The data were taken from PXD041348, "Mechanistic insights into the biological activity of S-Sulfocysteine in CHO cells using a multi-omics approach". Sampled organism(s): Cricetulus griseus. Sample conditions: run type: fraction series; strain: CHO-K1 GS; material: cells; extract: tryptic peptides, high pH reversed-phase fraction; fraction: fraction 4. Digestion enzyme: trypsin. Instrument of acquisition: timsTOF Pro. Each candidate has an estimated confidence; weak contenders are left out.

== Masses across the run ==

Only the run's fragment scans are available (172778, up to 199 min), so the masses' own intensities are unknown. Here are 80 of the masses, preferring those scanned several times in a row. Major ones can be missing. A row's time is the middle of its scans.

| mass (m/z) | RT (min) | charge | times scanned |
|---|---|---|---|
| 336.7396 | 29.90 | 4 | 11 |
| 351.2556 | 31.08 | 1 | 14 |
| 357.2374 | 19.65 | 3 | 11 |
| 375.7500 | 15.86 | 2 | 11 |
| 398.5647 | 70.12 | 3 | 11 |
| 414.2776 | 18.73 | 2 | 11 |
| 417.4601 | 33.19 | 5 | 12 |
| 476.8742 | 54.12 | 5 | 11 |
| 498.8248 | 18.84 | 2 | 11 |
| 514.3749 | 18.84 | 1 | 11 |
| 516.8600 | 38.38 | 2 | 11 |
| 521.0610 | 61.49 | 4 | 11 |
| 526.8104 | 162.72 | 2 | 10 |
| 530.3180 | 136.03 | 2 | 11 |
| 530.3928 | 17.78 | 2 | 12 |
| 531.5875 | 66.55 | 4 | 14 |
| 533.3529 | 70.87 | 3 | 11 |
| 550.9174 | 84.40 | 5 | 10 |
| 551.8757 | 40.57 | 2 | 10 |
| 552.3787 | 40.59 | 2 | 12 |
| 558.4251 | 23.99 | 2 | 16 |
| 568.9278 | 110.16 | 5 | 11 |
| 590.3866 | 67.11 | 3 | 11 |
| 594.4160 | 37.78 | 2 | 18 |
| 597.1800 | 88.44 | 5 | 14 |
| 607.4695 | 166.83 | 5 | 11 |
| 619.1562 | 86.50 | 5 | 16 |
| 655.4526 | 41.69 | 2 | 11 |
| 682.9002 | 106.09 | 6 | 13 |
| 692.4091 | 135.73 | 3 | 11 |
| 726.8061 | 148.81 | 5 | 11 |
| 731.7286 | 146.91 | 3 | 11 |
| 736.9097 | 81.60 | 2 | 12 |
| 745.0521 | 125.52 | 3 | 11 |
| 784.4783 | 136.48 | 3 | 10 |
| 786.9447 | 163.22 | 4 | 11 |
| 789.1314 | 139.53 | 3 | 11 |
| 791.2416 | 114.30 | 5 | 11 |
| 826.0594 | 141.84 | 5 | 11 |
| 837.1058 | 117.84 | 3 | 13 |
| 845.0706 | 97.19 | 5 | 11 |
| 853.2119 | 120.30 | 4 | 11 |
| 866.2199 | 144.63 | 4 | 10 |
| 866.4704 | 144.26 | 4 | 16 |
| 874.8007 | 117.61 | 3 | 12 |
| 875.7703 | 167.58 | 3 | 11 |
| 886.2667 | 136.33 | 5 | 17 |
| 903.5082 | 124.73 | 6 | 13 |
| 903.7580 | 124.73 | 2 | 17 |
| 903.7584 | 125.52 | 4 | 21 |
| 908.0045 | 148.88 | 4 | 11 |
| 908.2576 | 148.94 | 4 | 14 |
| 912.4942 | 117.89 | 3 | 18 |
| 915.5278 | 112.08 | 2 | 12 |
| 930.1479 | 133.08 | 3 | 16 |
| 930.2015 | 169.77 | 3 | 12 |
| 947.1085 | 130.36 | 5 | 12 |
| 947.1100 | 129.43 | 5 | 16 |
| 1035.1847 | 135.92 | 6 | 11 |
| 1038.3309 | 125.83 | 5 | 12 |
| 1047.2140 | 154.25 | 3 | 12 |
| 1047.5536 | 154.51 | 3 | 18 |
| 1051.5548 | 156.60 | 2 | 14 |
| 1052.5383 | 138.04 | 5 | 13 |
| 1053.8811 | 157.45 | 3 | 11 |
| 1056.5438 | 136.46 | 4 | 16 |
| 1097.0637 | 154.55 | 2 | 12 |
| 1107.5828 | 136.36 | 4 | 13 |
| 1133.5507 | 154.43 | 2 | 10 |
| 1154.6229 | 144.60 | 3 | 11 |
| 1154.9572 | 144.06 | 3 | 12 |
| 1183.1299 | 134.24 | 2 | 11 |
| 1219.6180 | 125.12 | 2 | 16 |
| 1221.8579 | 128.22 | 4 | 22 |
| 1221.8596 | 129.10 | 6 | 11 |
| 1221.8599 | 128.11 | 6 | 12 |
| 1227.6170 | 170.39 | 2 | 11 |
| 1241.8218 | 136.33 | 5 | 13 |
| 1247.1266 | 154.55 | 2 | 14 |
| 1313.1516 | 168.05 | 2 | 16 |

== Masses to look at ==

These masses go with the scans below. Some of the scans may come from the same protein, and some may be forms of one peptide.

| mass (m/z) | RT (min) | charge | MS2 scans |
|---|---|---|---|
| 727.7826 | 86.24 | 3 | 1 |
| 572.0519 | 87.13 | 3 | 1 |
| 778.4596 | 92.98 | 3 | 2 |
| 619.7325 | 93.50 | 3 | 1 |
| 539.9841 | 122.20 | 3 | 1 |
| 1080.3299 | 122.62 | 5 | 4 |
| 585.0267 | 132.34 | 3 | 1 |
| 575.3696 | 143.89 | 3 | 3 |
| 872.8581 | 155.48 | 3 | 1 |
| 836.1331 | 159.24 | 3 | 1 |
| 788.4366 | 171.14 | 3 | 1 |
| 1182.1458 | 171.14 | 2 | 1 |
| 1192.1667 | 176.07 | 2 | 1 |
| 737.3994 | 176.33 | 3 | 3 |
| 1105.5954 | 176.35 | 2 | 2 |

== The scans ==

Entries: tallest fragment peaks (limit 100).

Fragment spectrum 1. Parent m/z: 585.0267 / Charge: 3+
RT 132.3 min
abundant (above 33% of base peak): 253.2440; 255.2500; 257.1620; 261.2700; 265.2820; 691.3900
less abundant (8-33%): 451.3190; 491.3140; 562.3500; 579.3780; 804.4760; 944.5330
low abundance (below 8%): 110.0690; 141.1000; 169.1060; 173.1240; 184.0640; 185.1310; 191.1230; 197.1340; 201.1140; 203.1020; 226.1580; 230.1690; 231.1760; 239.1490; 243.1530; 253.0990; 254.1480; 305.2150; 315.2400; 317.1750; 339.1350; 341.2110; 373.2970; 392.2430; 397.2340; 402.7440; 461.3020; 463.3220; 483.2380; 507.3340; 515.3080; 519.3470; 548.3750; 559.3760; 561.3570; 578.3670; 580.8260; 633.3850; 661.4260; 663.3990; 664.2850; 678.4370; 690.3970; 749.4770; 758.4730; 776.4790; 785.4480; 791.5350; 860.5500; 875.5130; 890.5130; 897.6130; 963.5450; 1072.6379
Candidate: (tmtpro)-SVAEIASLVQK(tmtpro), firm
From: Large ribosomal subunit protein mL43 (Mrpl43, A0A3L7HY73)
Assigned peaks:
ion	m/z
y(1)	451.3190
y(2)	579.3780
y(3)	678.4370
y(4)	791.5350
b(1)	392.2430
b(2)	491.3140
b(3)	562.3500
b(4)	691.3900
b(5)	804.4760
b(6)	875.5130
y(3)-NH3	661.4260
y(5)-H2O	860.5500
b(7)-H2O	944.5330
a(2)	463.3220
a(4)	663.3990
a(5)	776.4790
cleaved tag	305.2150

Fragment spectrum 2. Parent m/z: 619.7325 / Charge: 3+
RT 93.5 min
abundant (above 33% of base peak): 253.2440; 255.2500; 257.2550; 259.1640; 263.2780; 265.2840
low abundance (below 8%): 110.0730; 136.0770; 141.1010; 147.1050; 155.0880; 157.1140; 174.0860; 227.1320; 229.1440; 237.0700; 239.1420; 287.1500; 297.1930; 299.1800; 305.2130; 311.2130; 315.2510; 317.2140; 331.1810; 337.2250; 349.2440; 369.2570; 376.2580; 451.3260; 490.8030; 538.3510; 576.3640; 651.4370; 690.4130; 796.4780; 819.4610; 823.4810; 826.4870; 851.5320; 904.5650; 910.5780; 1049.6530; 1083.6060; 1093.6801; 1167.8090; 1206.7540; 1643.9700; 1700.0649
Candidate: (tmtpro)-K(tmtpro)NELLLSK(tmtpro), good
From: Coiled-coil domain-containing protein 93 (Ccdc93, G3H5F2)
Assigned peaks:
ion	m/z
y(1)	451.3260
y(2)	538.3510
y(3)	651.4370
b(1)²⁺	369.2570
b(3)²⁺	490.8030
b(4)	1093.6801
b(5)	1206.7540
y(3)-H2O²⁺	317.2140
cleaved tag	305.2130

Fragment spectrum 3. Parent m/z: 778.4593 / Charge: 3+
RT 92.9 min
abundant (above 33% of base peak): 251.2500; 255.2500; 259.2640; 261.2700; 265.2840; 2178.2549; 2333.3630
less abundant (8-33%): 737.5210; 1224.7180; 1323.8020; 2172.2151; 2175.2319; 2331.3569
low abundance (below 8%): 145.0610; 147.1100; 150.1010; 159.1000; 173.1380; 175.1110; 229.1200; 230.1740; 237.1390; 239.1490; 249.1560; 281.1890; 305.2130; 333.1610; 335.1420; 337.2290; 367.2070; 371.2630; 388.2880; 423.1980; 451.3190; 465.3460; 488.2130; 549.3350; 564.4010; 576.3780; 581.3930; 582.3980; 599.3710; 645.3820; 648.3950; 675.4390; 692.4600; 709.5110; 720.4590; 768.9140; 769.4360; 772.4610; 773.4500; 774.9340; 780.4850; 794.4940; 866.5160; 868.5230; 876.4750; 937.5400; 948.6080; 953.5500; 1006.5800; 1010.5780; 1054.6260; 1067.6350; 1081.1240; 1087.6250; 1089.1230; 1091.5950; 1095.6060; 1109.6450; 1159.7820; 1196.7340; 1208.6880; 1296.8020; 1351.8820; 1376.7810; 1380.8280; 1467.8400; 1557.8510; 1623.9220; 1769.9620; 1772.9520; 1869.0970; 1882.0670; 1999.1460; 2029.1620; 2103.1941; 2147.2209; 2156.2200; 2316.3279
Candidate: (tmtpro)-K(tmtpro)PNFEVGSSSQLK(tmtpro), good
From: Anamorsin (Ciapin1, G3HIL4)
Assigned peaks:
ion	m/z
y(1)	451.3190
y(2)	564.4010
y(3)	692.4600
y(5)	866.5160
y(6)	953.5500
y(7)	1010.5780
y(8)	1109.6450
b(1)	737.5210
b(3)	948.6080
b(5)	1224.7180
b(8)	1467.8400
b(11)	1769.9620
y(3)-NH3	675.4390
b(11)-H2O²⁺	876.4750
prec-H2O³⁺	772.4610
prec	2333.3630
cleaved tag	305.2130

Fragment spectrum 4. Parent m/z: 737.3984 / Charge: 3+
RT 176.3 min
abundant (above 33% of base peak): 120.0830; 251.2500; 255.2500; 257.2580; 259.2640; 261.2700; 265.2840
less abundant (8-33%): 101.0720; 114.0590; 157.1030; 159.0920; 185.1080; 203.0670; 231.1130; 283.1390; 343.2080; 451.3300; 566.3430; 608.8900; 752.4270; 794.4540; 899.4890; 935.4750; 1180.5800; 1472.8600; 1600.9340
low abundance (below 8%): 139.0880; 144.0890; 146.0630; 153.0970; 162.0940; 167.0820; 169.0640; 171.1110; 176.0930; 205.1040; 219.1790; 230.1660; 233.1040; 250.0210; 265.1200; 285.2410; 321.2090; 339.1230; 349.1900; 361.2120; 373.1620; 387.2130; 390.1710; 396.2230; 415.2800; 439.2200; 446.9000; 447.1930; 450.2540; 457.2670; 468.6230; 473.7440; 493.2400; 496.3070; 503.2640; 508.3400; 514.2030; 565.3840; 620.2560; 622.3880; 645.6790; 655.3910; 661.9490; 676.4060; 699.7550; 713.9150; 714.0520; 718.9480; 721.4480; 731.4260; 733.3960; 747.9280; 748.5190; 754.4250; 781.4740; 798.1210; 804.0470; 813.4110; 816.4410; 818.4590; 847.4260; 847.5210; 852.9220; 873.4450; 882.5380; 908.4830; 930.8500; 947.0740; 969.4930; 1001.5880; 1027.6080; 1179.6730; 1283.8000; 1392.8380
Candidate: (ac)-AEFGISPGQLVAVFWDK(tmtpro), good
From: Anamorsin (Ciapin1, G3HIL4)
Assigned peaks:
ion	m/z
y(2)	566.3430
y(3)	752.4270
y(4)	899.4890
y(4)²⁺	450.2540
b(3)	390.1710
b(4)	447.1930
imm. Q	101.0720
imm. F	120.0830
imm. W	159.0920

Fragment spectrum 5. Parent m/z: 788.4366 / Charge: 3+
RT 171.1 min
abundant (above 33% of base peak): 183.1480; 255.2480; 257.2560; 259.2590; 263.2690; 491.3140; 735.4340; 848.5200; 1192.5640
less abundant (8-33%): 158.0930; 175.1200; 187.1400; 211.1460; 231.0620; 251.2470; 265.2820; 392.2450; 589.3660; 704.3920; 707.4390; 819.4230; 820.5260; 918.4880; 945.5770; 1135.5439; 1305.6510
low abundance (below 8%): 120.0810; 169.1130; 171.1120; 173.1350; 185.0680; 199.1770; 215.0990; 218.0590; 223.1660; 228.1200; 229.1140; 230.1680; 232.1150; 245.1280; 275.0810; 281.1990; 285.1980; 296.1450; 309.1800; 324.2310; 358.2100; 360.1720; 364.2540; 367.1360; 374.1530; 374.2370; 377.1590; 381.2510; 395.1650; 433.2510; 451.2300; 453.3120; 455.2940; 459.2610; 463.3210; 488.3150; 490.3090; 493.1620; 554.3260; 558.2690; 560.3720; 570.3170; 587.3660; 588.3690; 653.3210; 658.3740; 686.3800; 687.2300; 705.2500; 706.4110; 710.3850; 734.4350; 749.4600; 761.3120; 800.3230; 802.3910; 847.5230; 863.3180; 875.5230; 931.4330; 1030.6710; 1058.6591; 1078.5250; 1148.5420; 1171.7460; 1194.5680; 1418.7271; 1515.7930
Candidate: (tmtpro)-SVPFLPLLGGC(cam)VDDTILSR, firm
From: Large ribosomal subunit protein uL10m (H671_7g18574, A0A061HWA5)
Assigned peaks:
ion	m/z
y(1)	175.1200
y(4)	488.3150
y(5)	589.3660
y(6)	704.3920
y(7)	819.4230
y(8)	918.4880
y(9)	1078.5250
y(10)	1135.5439
y(11)	1192.5640
y(12)	1305.6510
y(12)²⁺	653.3210
y(13)	1418.7271
y(14)	1515.7930
b(1)	392.2450
b(2)	491.3140
b(3)	588.3690
b(4)	735.4340
b(5)	848.5200
b(6)	945.5770
b(7)	1058.6591
b(8)	1171.7460
y(1)-NH3	158.0930
y(2)-NH3	245.1280
y(3)-NH3	358.2100
y(6)-H2O	686.3800
y(7)-NH3	802.3910
y(8)-NH3²⁺	451.2300
a(1)	364.2540
a(2)	463.3210
a(3)	560.3720
a(4)	707.4390
a(5)	820.5260
int LG	171.1120
int LP-CO	183.1480
int LP	211.1460
int GC(cam)	218.0590
int DD	231.0620
int GGC(cam)	275.0810
int LPL	324.2310
int PLLG	381.2510
imm. F	120.0810

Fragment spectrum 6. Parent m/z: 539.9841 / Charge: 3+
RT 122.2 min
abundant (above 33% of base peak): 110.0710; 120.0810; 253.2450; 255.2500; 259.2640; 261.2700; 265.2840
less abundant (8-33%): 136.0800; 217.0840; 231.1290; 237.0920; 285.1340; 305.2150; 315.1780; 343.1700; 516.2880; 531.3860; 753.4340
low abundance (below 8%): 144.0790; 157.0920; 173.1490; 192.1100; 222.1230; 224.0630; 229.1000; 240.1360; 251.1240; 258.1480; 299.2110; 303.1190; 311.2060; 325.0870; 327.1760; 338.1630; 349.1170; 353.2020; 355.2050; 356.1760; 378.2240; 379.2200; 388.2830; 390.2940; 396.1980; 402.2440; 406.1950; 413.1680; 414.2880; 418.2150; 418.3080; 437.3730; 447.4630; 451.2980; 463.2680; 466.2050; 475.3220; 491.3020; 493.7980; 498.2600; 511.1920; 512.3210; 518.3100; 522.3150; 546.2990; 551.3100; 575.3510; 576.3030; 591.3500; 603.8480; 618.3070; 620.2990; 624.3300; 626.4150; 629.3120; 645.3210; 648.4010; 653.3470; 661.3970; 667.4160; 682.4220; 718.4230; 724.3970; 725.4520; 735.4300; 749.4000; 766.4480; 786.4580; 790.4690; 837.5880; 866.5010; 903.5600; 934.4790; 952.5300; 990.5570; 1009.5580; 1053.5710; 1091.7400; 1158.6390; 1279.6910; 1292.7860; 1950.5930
Candidate: (tmtpro)-FLTSVLHNGLGR, firm
From: Large ribosomal subunit protein mL43 (Mrpl43, A0A3L7HY73)
Assigned peaks:
ion	m/z
y(4)	402.2440
y(5)	516.2880
y(6)	653.3470
y(6)²⁺	327.1760
y(9)	952.5300
y(10)	1053.5710
b(4)	753.4340
y(7)-NH3	749.4000
b(3)-H2O	648.4010
b(4)-H2O	735.4300
a(4)	725.4520
imm. H	110.0710
imm. F	120.0810
cleaved tag	305.2150

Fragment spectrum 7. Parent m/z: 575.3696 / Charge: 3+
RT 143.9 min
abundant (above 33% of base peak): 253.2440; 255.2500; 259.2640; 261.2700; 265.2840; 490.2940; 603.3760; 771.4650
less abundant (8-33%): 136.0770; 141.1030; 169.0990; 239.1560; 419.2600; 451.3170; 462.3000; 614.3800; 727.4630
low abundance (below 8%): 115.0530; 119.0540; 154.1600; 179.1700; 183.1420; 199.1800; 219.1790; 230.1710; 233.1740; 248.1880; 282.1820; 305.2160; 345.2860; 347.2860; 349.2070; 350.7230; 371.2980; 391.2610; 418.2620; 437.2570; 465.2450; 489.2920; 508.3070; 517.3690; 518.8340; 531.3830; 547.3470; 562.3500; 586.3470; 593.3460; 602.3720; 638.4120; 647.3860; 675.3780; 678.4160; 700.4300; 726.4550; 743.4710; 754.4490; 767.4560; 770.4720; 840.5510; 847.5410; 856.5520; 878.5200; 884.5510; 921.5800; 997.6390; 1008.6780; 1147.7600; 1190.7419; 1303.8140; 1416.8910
Candidate: (tmtpro)-NALPALLIYK(tmtpro), firm
From: Phosducin-like (Pdcl, G3HLG7)
Assigned peaks:
ion	m/z
y(1)	451.3170
y(2)	614.3800
y(3)	727.4630
y(4)	840.5510
b(1)	419.2600
b(2)	490.2940
b(3)	603.3760
b(4)	700.4300
b(5)	771.4650
b(6)	884.5510
b(7)	997.6390
b(3)-NH3	586.3470
b(5)-NH3	754.4490
a(1)	391.2610
a(2)	462.3000
a(5)	743.4710
a(6)	856.5520
int ALP	282.1820
imm. Y	136.0770
cleaved tag	305.2160

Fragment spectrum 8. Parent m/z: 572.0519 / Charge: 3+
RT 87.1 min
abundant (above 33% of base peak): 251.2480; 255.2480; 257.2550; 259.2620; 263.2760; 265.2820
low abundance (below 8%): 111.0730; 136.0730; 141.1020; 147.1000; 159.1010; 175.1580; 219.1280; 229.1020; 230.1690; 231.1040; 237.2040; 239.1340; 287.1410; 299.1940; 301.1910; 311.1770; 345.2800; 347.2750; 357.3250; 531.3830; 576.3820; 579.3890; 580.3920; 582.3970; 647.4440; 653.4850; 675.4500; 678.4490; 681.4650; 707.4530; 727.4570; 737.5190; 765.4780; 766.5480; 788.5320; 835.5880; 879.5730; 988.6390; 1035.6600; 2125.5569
Candidate: (tmtpro)-K(tmtpro)VISLNK(tmtpro), good
From: Coiled-coil domain-containing protein 93 (Ccdc93, G3H5F2)
Assigned peaks:
ion	m/z
y(3)	678.4490
y(4)	765.4780
b(1)	737.5190

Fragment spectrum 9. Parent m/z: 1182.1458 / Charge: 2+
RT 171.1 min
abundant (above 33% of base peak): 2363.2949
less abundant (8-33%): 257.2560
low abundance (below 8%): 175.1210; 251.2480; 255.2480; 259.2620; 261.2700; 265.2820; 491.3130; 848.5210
Same neutral mass as scan 5, in a different charge state and at about the same time. Shared peaks include that scan's b(2), b(5) and y(1).
Candidate: (tmtpro)-SVPFLPLLGGC(cam)VDDTILSR, tentative
From: Large ribosomal subunit protein uL10m (H671_7g18574, A0A061HWA5), if the peptide is right
Assigned peaks:
ion	m/z
y(1)	175.1210
b(2)	491.3130
b(5)	848.5210
prec	2363.2949

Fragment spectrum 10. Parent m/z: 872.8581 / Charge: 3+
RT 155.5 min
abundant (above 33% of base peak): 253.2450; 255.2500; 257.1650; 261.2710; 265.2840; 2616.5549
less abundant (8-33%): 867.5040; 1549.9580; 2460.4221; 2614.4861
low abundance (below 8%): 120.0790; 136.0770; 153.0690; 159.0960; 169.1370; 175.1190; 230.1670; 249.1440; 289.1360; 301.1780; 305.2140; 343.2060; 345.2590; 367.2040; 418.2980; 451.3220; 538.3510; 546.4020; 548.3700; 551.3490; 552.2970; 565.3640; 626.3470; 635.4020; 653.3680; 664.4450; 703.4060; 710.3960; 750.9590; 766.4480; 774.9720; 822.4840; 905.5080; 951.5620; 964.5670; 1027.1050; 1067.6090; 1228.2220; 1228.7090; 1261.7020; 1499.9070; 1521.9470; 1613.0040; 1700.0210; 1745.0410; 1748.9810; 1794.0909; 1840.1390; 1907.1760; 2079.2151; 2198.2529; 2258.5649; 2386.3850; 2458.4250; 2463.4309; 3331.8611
Candidate: (tmtpro)-IFPNEVLK(tmtpro)PFLGDSK(tmtpro), good
From: Large ribosomal subunit protein uL10m (H671_7g18574, A0A061HWA5)
Assigned peaks:
ion	m/z
y(1)	451.3220
y(2)	538.3510
y(3)	653.3680
y(4)	710.3960
y(7)	1067.6090
y(8)	1499.9070
y(9)	1613.0040
b(1)	418.2980
b(2)	565.3640
b(5)	905.5080
b(8)	1549.9580
b(10)	1794.0909
b(11)	1907.1760
b(13)	2079.2151
prec	2616.5549
imm. F	120.0790
cleaved tag	305.2140

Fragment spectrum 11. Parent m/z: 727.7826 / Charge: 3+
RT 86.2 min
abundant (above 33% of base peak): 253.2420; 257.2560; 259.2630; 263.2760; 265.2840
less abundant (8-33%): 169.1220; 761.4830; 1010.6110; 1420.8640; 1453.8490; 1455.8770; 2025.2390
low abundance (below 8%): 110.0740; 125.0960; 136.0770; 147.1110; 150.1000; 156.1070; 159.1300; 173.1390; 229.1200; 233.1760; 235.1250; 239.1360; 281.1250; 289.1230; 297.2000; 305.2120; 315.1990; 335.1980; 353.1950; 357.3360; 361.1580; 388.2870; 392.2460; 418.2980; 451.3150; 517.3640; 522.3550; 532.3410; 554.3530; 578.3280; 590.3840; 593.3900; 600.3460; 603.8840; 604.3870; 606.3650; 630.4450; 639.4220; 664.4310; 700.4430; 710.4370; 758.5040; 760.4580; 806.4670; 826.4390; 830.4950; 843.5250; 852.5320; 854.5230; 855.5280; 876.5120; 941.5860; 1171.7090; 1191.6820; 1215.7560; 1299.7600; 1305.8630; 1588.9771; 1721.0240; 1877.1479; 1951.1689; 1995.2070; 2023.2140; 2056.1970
Candidate: (tmtpro)-SSVK(tmtpro)PVVDPAAAK(tmtpro), good
From: Anamorsin (Ciapin1, G3HIL4)
Assigned peaks:
ion	m/z
y(1)	451.3150
y(2)	522.3550
y(3)	593.3900
y(3)²⁺	297.2000
y(4)	664.4310
y(5)	761.4830
y(6)	876.5120
y(9)	1171.7090
b(1)	392.2460
b(5)²⁺	554.3530
b(6)²⁺	603.8840
b(8)	1420.8640
b(10)	1588.9771
b(11)²⁺	830.4950
y(11)-NH3²⁺	843.5250
cleaved tag	305.2120

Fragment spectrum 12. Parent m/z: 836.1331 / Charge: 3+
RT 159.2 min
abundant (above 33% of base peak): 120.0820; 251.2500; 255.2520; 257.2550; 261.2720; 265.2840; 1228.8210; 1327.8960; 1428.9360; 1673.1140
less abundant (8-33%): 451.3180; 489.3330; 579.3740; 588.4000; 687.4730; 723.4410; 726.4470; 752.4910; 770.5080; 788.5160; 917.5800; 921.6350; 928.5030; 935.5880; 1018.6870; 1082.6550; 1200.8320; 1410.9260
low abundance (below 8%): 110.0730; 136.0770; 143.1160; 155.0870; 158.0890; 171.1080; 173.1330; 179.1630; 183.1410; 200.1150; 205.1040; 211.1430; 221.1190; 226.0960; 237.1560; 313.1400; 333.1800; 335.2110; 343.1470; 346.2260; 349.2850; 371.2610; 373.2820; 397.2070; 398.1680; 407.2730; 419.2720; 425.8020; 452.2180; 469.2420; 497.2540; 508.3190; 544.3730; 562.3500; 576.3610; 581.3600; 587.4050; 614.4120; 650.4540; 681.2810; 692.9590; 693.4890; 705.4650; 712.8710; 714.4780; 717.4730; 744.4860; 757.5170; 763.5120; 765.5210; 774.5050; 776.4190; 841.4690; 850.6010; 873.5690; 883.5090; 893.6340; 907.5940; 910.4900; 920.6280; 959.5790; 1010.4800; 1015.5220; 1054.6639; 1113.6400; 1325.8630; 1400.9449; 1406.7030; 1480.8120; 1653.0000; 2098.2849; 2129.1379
Candidate: (tmtpro)-IAVVTFFPENGVSDFQK(tmtpro), firm
From: Threonine synthase-like 1 (Thnsl1, G3ICY2)
Assigned peaks:
ion	m/z
y(1)	451.3180
y(2)	579.3740
y(3)	726.4470
y(4)	841.4690
y(5)	928.5030
y(10)²⁺	712.8710
b(2)	489.3330
b(3)	588.4000
b(4)	687.4730
b(5)	788.5160
b(6)	935.5880
b(7)	1082.6550
y(2)-NH3	562.3500
y(5)-H2O	910.4900
y(10)-H2O	1406.7030
b(5)-H2O	770.5080
b(6)-H2O	917.5800
a(6)	907.5940
a(7)	1054.6639
int PENG	398.1680
imm. F	120.0820

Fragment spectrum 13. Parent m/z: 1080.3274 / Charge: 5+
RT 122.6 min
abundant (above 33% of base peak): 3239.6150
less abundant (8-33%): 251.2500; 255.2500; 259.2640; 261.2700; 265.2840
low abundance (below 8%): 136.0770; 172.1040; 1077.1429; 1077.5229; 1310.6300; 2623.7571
Candidate: unknown

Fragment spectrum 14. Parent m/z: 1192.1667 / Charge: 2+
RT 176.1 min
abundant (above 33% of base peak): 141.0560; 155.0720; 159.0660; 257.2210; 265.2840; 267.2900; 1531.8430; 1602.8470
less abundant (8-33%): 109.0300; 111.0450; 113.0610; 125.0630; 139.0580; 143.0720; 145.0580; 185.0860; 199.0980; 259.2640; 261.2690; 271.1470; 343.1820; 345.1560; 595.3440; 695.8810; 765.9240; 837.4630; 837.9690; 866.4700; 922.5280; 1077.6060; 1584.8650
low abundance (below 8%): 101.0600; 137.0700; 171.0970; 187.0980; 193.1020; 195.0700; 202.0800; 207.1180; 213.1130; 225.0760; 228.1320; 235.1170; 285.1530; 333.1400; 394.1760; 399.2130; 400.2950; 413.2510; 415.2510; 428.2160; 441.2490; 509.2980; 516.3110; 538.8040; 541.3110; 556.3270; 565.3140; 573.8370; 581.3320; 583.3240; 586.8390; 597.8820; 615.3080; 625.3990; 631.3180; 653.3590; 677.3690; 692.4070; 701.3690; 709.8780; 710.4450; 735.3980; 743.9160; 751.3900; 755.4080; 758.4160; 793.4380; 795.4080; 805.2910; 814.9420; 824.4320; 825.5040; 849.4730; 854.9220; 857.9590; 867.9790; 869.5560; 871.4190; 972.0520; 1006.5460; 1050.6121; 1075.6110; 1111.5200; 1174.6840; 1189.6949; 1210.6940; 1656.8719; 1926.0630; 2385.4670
Candidate: unassigned

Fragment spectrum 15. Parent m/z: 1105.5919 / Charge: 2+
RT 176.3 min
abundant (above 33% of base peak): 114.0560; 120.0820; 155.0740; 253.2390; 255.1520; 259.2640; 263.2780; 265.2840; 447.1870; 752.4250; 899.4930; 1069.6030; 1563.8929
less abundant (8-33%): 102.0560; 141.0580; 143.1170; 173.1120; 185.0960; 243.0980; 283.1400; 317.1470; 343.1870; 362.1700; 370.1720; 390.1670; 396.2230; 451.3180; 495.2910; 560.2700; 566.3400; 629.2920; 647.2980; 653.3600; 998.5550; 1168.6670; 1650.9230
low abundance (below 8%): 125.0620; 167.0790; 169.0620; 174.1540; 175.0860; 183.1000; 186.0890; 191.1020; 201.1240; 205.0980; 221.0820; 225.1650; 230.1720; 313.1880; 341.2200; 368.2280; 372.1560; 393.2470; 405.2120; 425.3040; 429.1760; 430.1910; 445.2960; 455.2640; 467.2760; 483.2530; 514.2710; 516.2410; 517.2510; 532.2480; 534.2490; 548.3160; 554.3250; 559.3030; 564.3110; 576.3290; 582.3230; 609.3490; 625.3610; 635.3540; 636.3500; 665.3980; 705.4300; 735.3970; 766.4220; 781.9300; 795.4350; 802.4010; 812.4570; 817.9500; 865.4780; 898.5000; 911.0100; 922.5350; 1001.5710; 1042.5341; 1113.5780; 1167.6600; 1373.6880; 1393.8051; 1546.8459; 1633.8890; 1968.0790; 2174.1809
Same neutral mass as scan 4, at another charge and at about the same time. The peaks in common include scan 4's b(3), b(4), y(2), y(3) and y(4).
Candidate: (ac)-AEFGISPGQLVAVFWDK(tmtpro), firm
From: Anamorsin (Ciapin1, G3HIL4)
Assigned peaks:
ion	m/z
y(1)	451.3180
y(2)	566.3400
y(3)	752.4250
y(4)	899.4930
y(5)	998.5550
y(6)	1069.6030
y(7)	1168.6670
y(11)	1563.8929
y(12)	1650.9230
y(14)²⁺	911.0100
y(15)	1968.0790
b(1)	114.0560
b(2)	243.0980
b(3)	390.1670
b(4)	447.1870
b(5)	560.2700
b(6)	647.2980
b(10)	1042.5341
y(3)-NH3	735.3970
y(11)-NH3	1546.8459
y(12)-NH3	1633.8890
b(3)-H2O	372.1560
b(4)-H2O	429.1760
b(6)-H2O	629.2920
a(3)	362.1700
int GQ	186.0890
int IS	201.1240
int FG	205.0980
int PGQ	283.1400
int QLV	341.2200
int SPGQ	370.1720
int PGQL	396.2230
int FGIS	405.2120
int PGQLV	495.2910
imm. E	102.0560
imm. F	120.0820

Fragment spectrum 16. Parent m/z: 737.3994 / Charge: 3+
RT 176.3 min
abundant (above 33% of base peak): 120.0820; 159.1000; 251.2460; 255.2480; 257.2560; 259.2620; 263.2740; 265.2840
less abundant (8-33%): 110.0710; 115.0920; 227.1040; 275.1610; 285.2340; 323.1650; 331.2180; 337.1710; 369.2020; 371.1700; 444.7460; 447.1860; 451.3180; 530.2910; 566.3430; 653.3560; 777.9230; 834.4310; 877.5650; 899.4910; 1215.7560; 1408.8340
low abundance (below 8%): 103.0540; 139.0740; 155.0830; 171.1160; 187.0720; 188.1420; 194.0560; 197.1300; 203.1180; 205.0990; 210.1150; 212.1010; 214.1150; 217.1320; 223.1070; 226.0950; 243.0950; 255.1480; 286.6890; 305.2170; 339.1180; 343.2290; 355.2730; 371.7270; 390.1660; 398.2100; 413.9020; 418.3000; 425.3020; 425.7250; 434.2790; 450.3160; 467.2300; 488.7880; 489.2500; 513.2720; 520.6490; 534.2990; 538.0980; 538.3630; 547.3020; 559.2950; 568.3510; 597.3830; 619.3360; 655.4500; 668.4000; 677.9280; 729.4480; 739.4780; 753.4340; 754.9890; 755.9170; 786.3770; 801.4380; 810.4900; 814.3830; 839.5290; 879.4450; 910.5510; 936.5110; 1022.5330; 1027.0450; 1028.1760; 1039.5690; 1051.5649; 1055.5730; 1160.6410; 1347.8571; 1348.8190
The same precursor as scan 4 and at about the same time. Shared peaks include scan 4's b(3), b(4), y(2) and y(4).
Candidate: (ac)-AEFGISPGQLVAVFWDK(tmtpro), good
From: Anamorsin (Ciapin1, G3HIL4)
Assigned peaks:
ion	m/z
y(1)	451.3180
y(2)	566.3430
y(4)	899.4910
b(2)	243.0950
b(3)	390.1660
b(4)	447.1860
y(2)-NH3²⁺	275.1610
imm. F	120.0820

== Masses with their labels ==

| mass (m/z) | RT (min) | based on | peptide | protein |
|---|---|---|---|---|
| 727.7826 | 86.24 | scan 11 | (tmtpro)-SSVK(tmtpro)PVVDPAAAK(tmtpro) | Ciapin1 |
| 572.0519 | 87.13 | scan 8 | (tmtpro)-K(tmtpro)VISLNK(tmtpro) | Ccdc93 |
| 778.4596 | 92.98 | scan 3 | (tmtpro)-K(tmtpro)PNFEVGSSSQLK(tmtpro) | Ciapin1 |
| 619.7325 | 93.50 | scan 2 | (tmtpro)-K(tmtpro)NELLLSK(tmtpro) | Ccdc93 |
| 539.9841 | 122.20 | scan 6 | (tmtpro)-FLTSVLHNGLGR | Mrpl43 |
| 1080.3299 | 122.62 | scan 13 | unlabelled | - |
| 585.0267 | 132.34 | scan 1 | (tmtpro)-SVAEIASLVQK(tmtpro) | Mrpl43 |
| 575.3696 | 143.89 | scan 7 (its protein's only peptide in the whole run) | (tmtpro)-NALPALLIYK(tmtpro) | Pdcl (rests on one peptide) |
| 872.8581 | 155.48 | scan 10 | (tmtpro)-IFPNEVLK(tmtpro)PFLGDSK(tmtpro) | Large ribosomal subunit protein uL10m (A0A061HWA5) |
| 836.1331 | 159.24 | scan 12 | (tmtpro)-IAVVTFFPENGVSDFQK(tmtpro) | Thnsl1 |
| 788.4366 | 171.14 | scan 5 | (tmtpro)-SVPFLPLLGGC(cam)VDDTILSR | Large ribosomal subunit protein uL10m (A0A061HWA5) |
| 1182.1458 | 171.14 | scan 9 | (tmtpro)-SVPFLPLLGGC(cam)VDDTILSR (uncertain) | Large ribosomal subunit protein uL10m (A0A061HWA5), if the peptide is right |
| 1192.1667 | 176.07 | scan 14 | unlabelled | - |
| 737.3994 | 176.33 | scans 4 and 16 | (ac)-AEFGISPGQLVAVFWDK(tmtpro) | Ciapin1 |
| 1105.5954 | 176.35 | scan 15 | (ac)-AEFGISPGQLVAVFWDK(tmtpro) | Ciapin1 |

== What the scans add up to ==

- Scans 1 and 6: 2 peptides of Large ribosomal subunit protein mL43 (Mrpl43, A0A3L7HY73). These scans cover residues 10-21 and 93-103 of its 159 residues.
- Scans 2 and 8: 2 peptides of Coiled-coil domain-containing protein 93 (Ccdc93, G3H5F2). These scans cover residues 318-324 and 614-621 of its 627 residues.
- Scans 3, 4, 11, 15 and 16: 3 peptides of Anamorsin (Ciapin1, G3HIL4). These scans cover residues 2-18, 163-175 and 182-194 of its 309 residues.
- Scans 5 and 10: 2 peptides of Large ribosomal subunit protein uL10m (H671_7g18574, A0A061HWA5). These scans cover residues 386-400 and 431-449 of its 523 residues. Scan 9 may belong here too.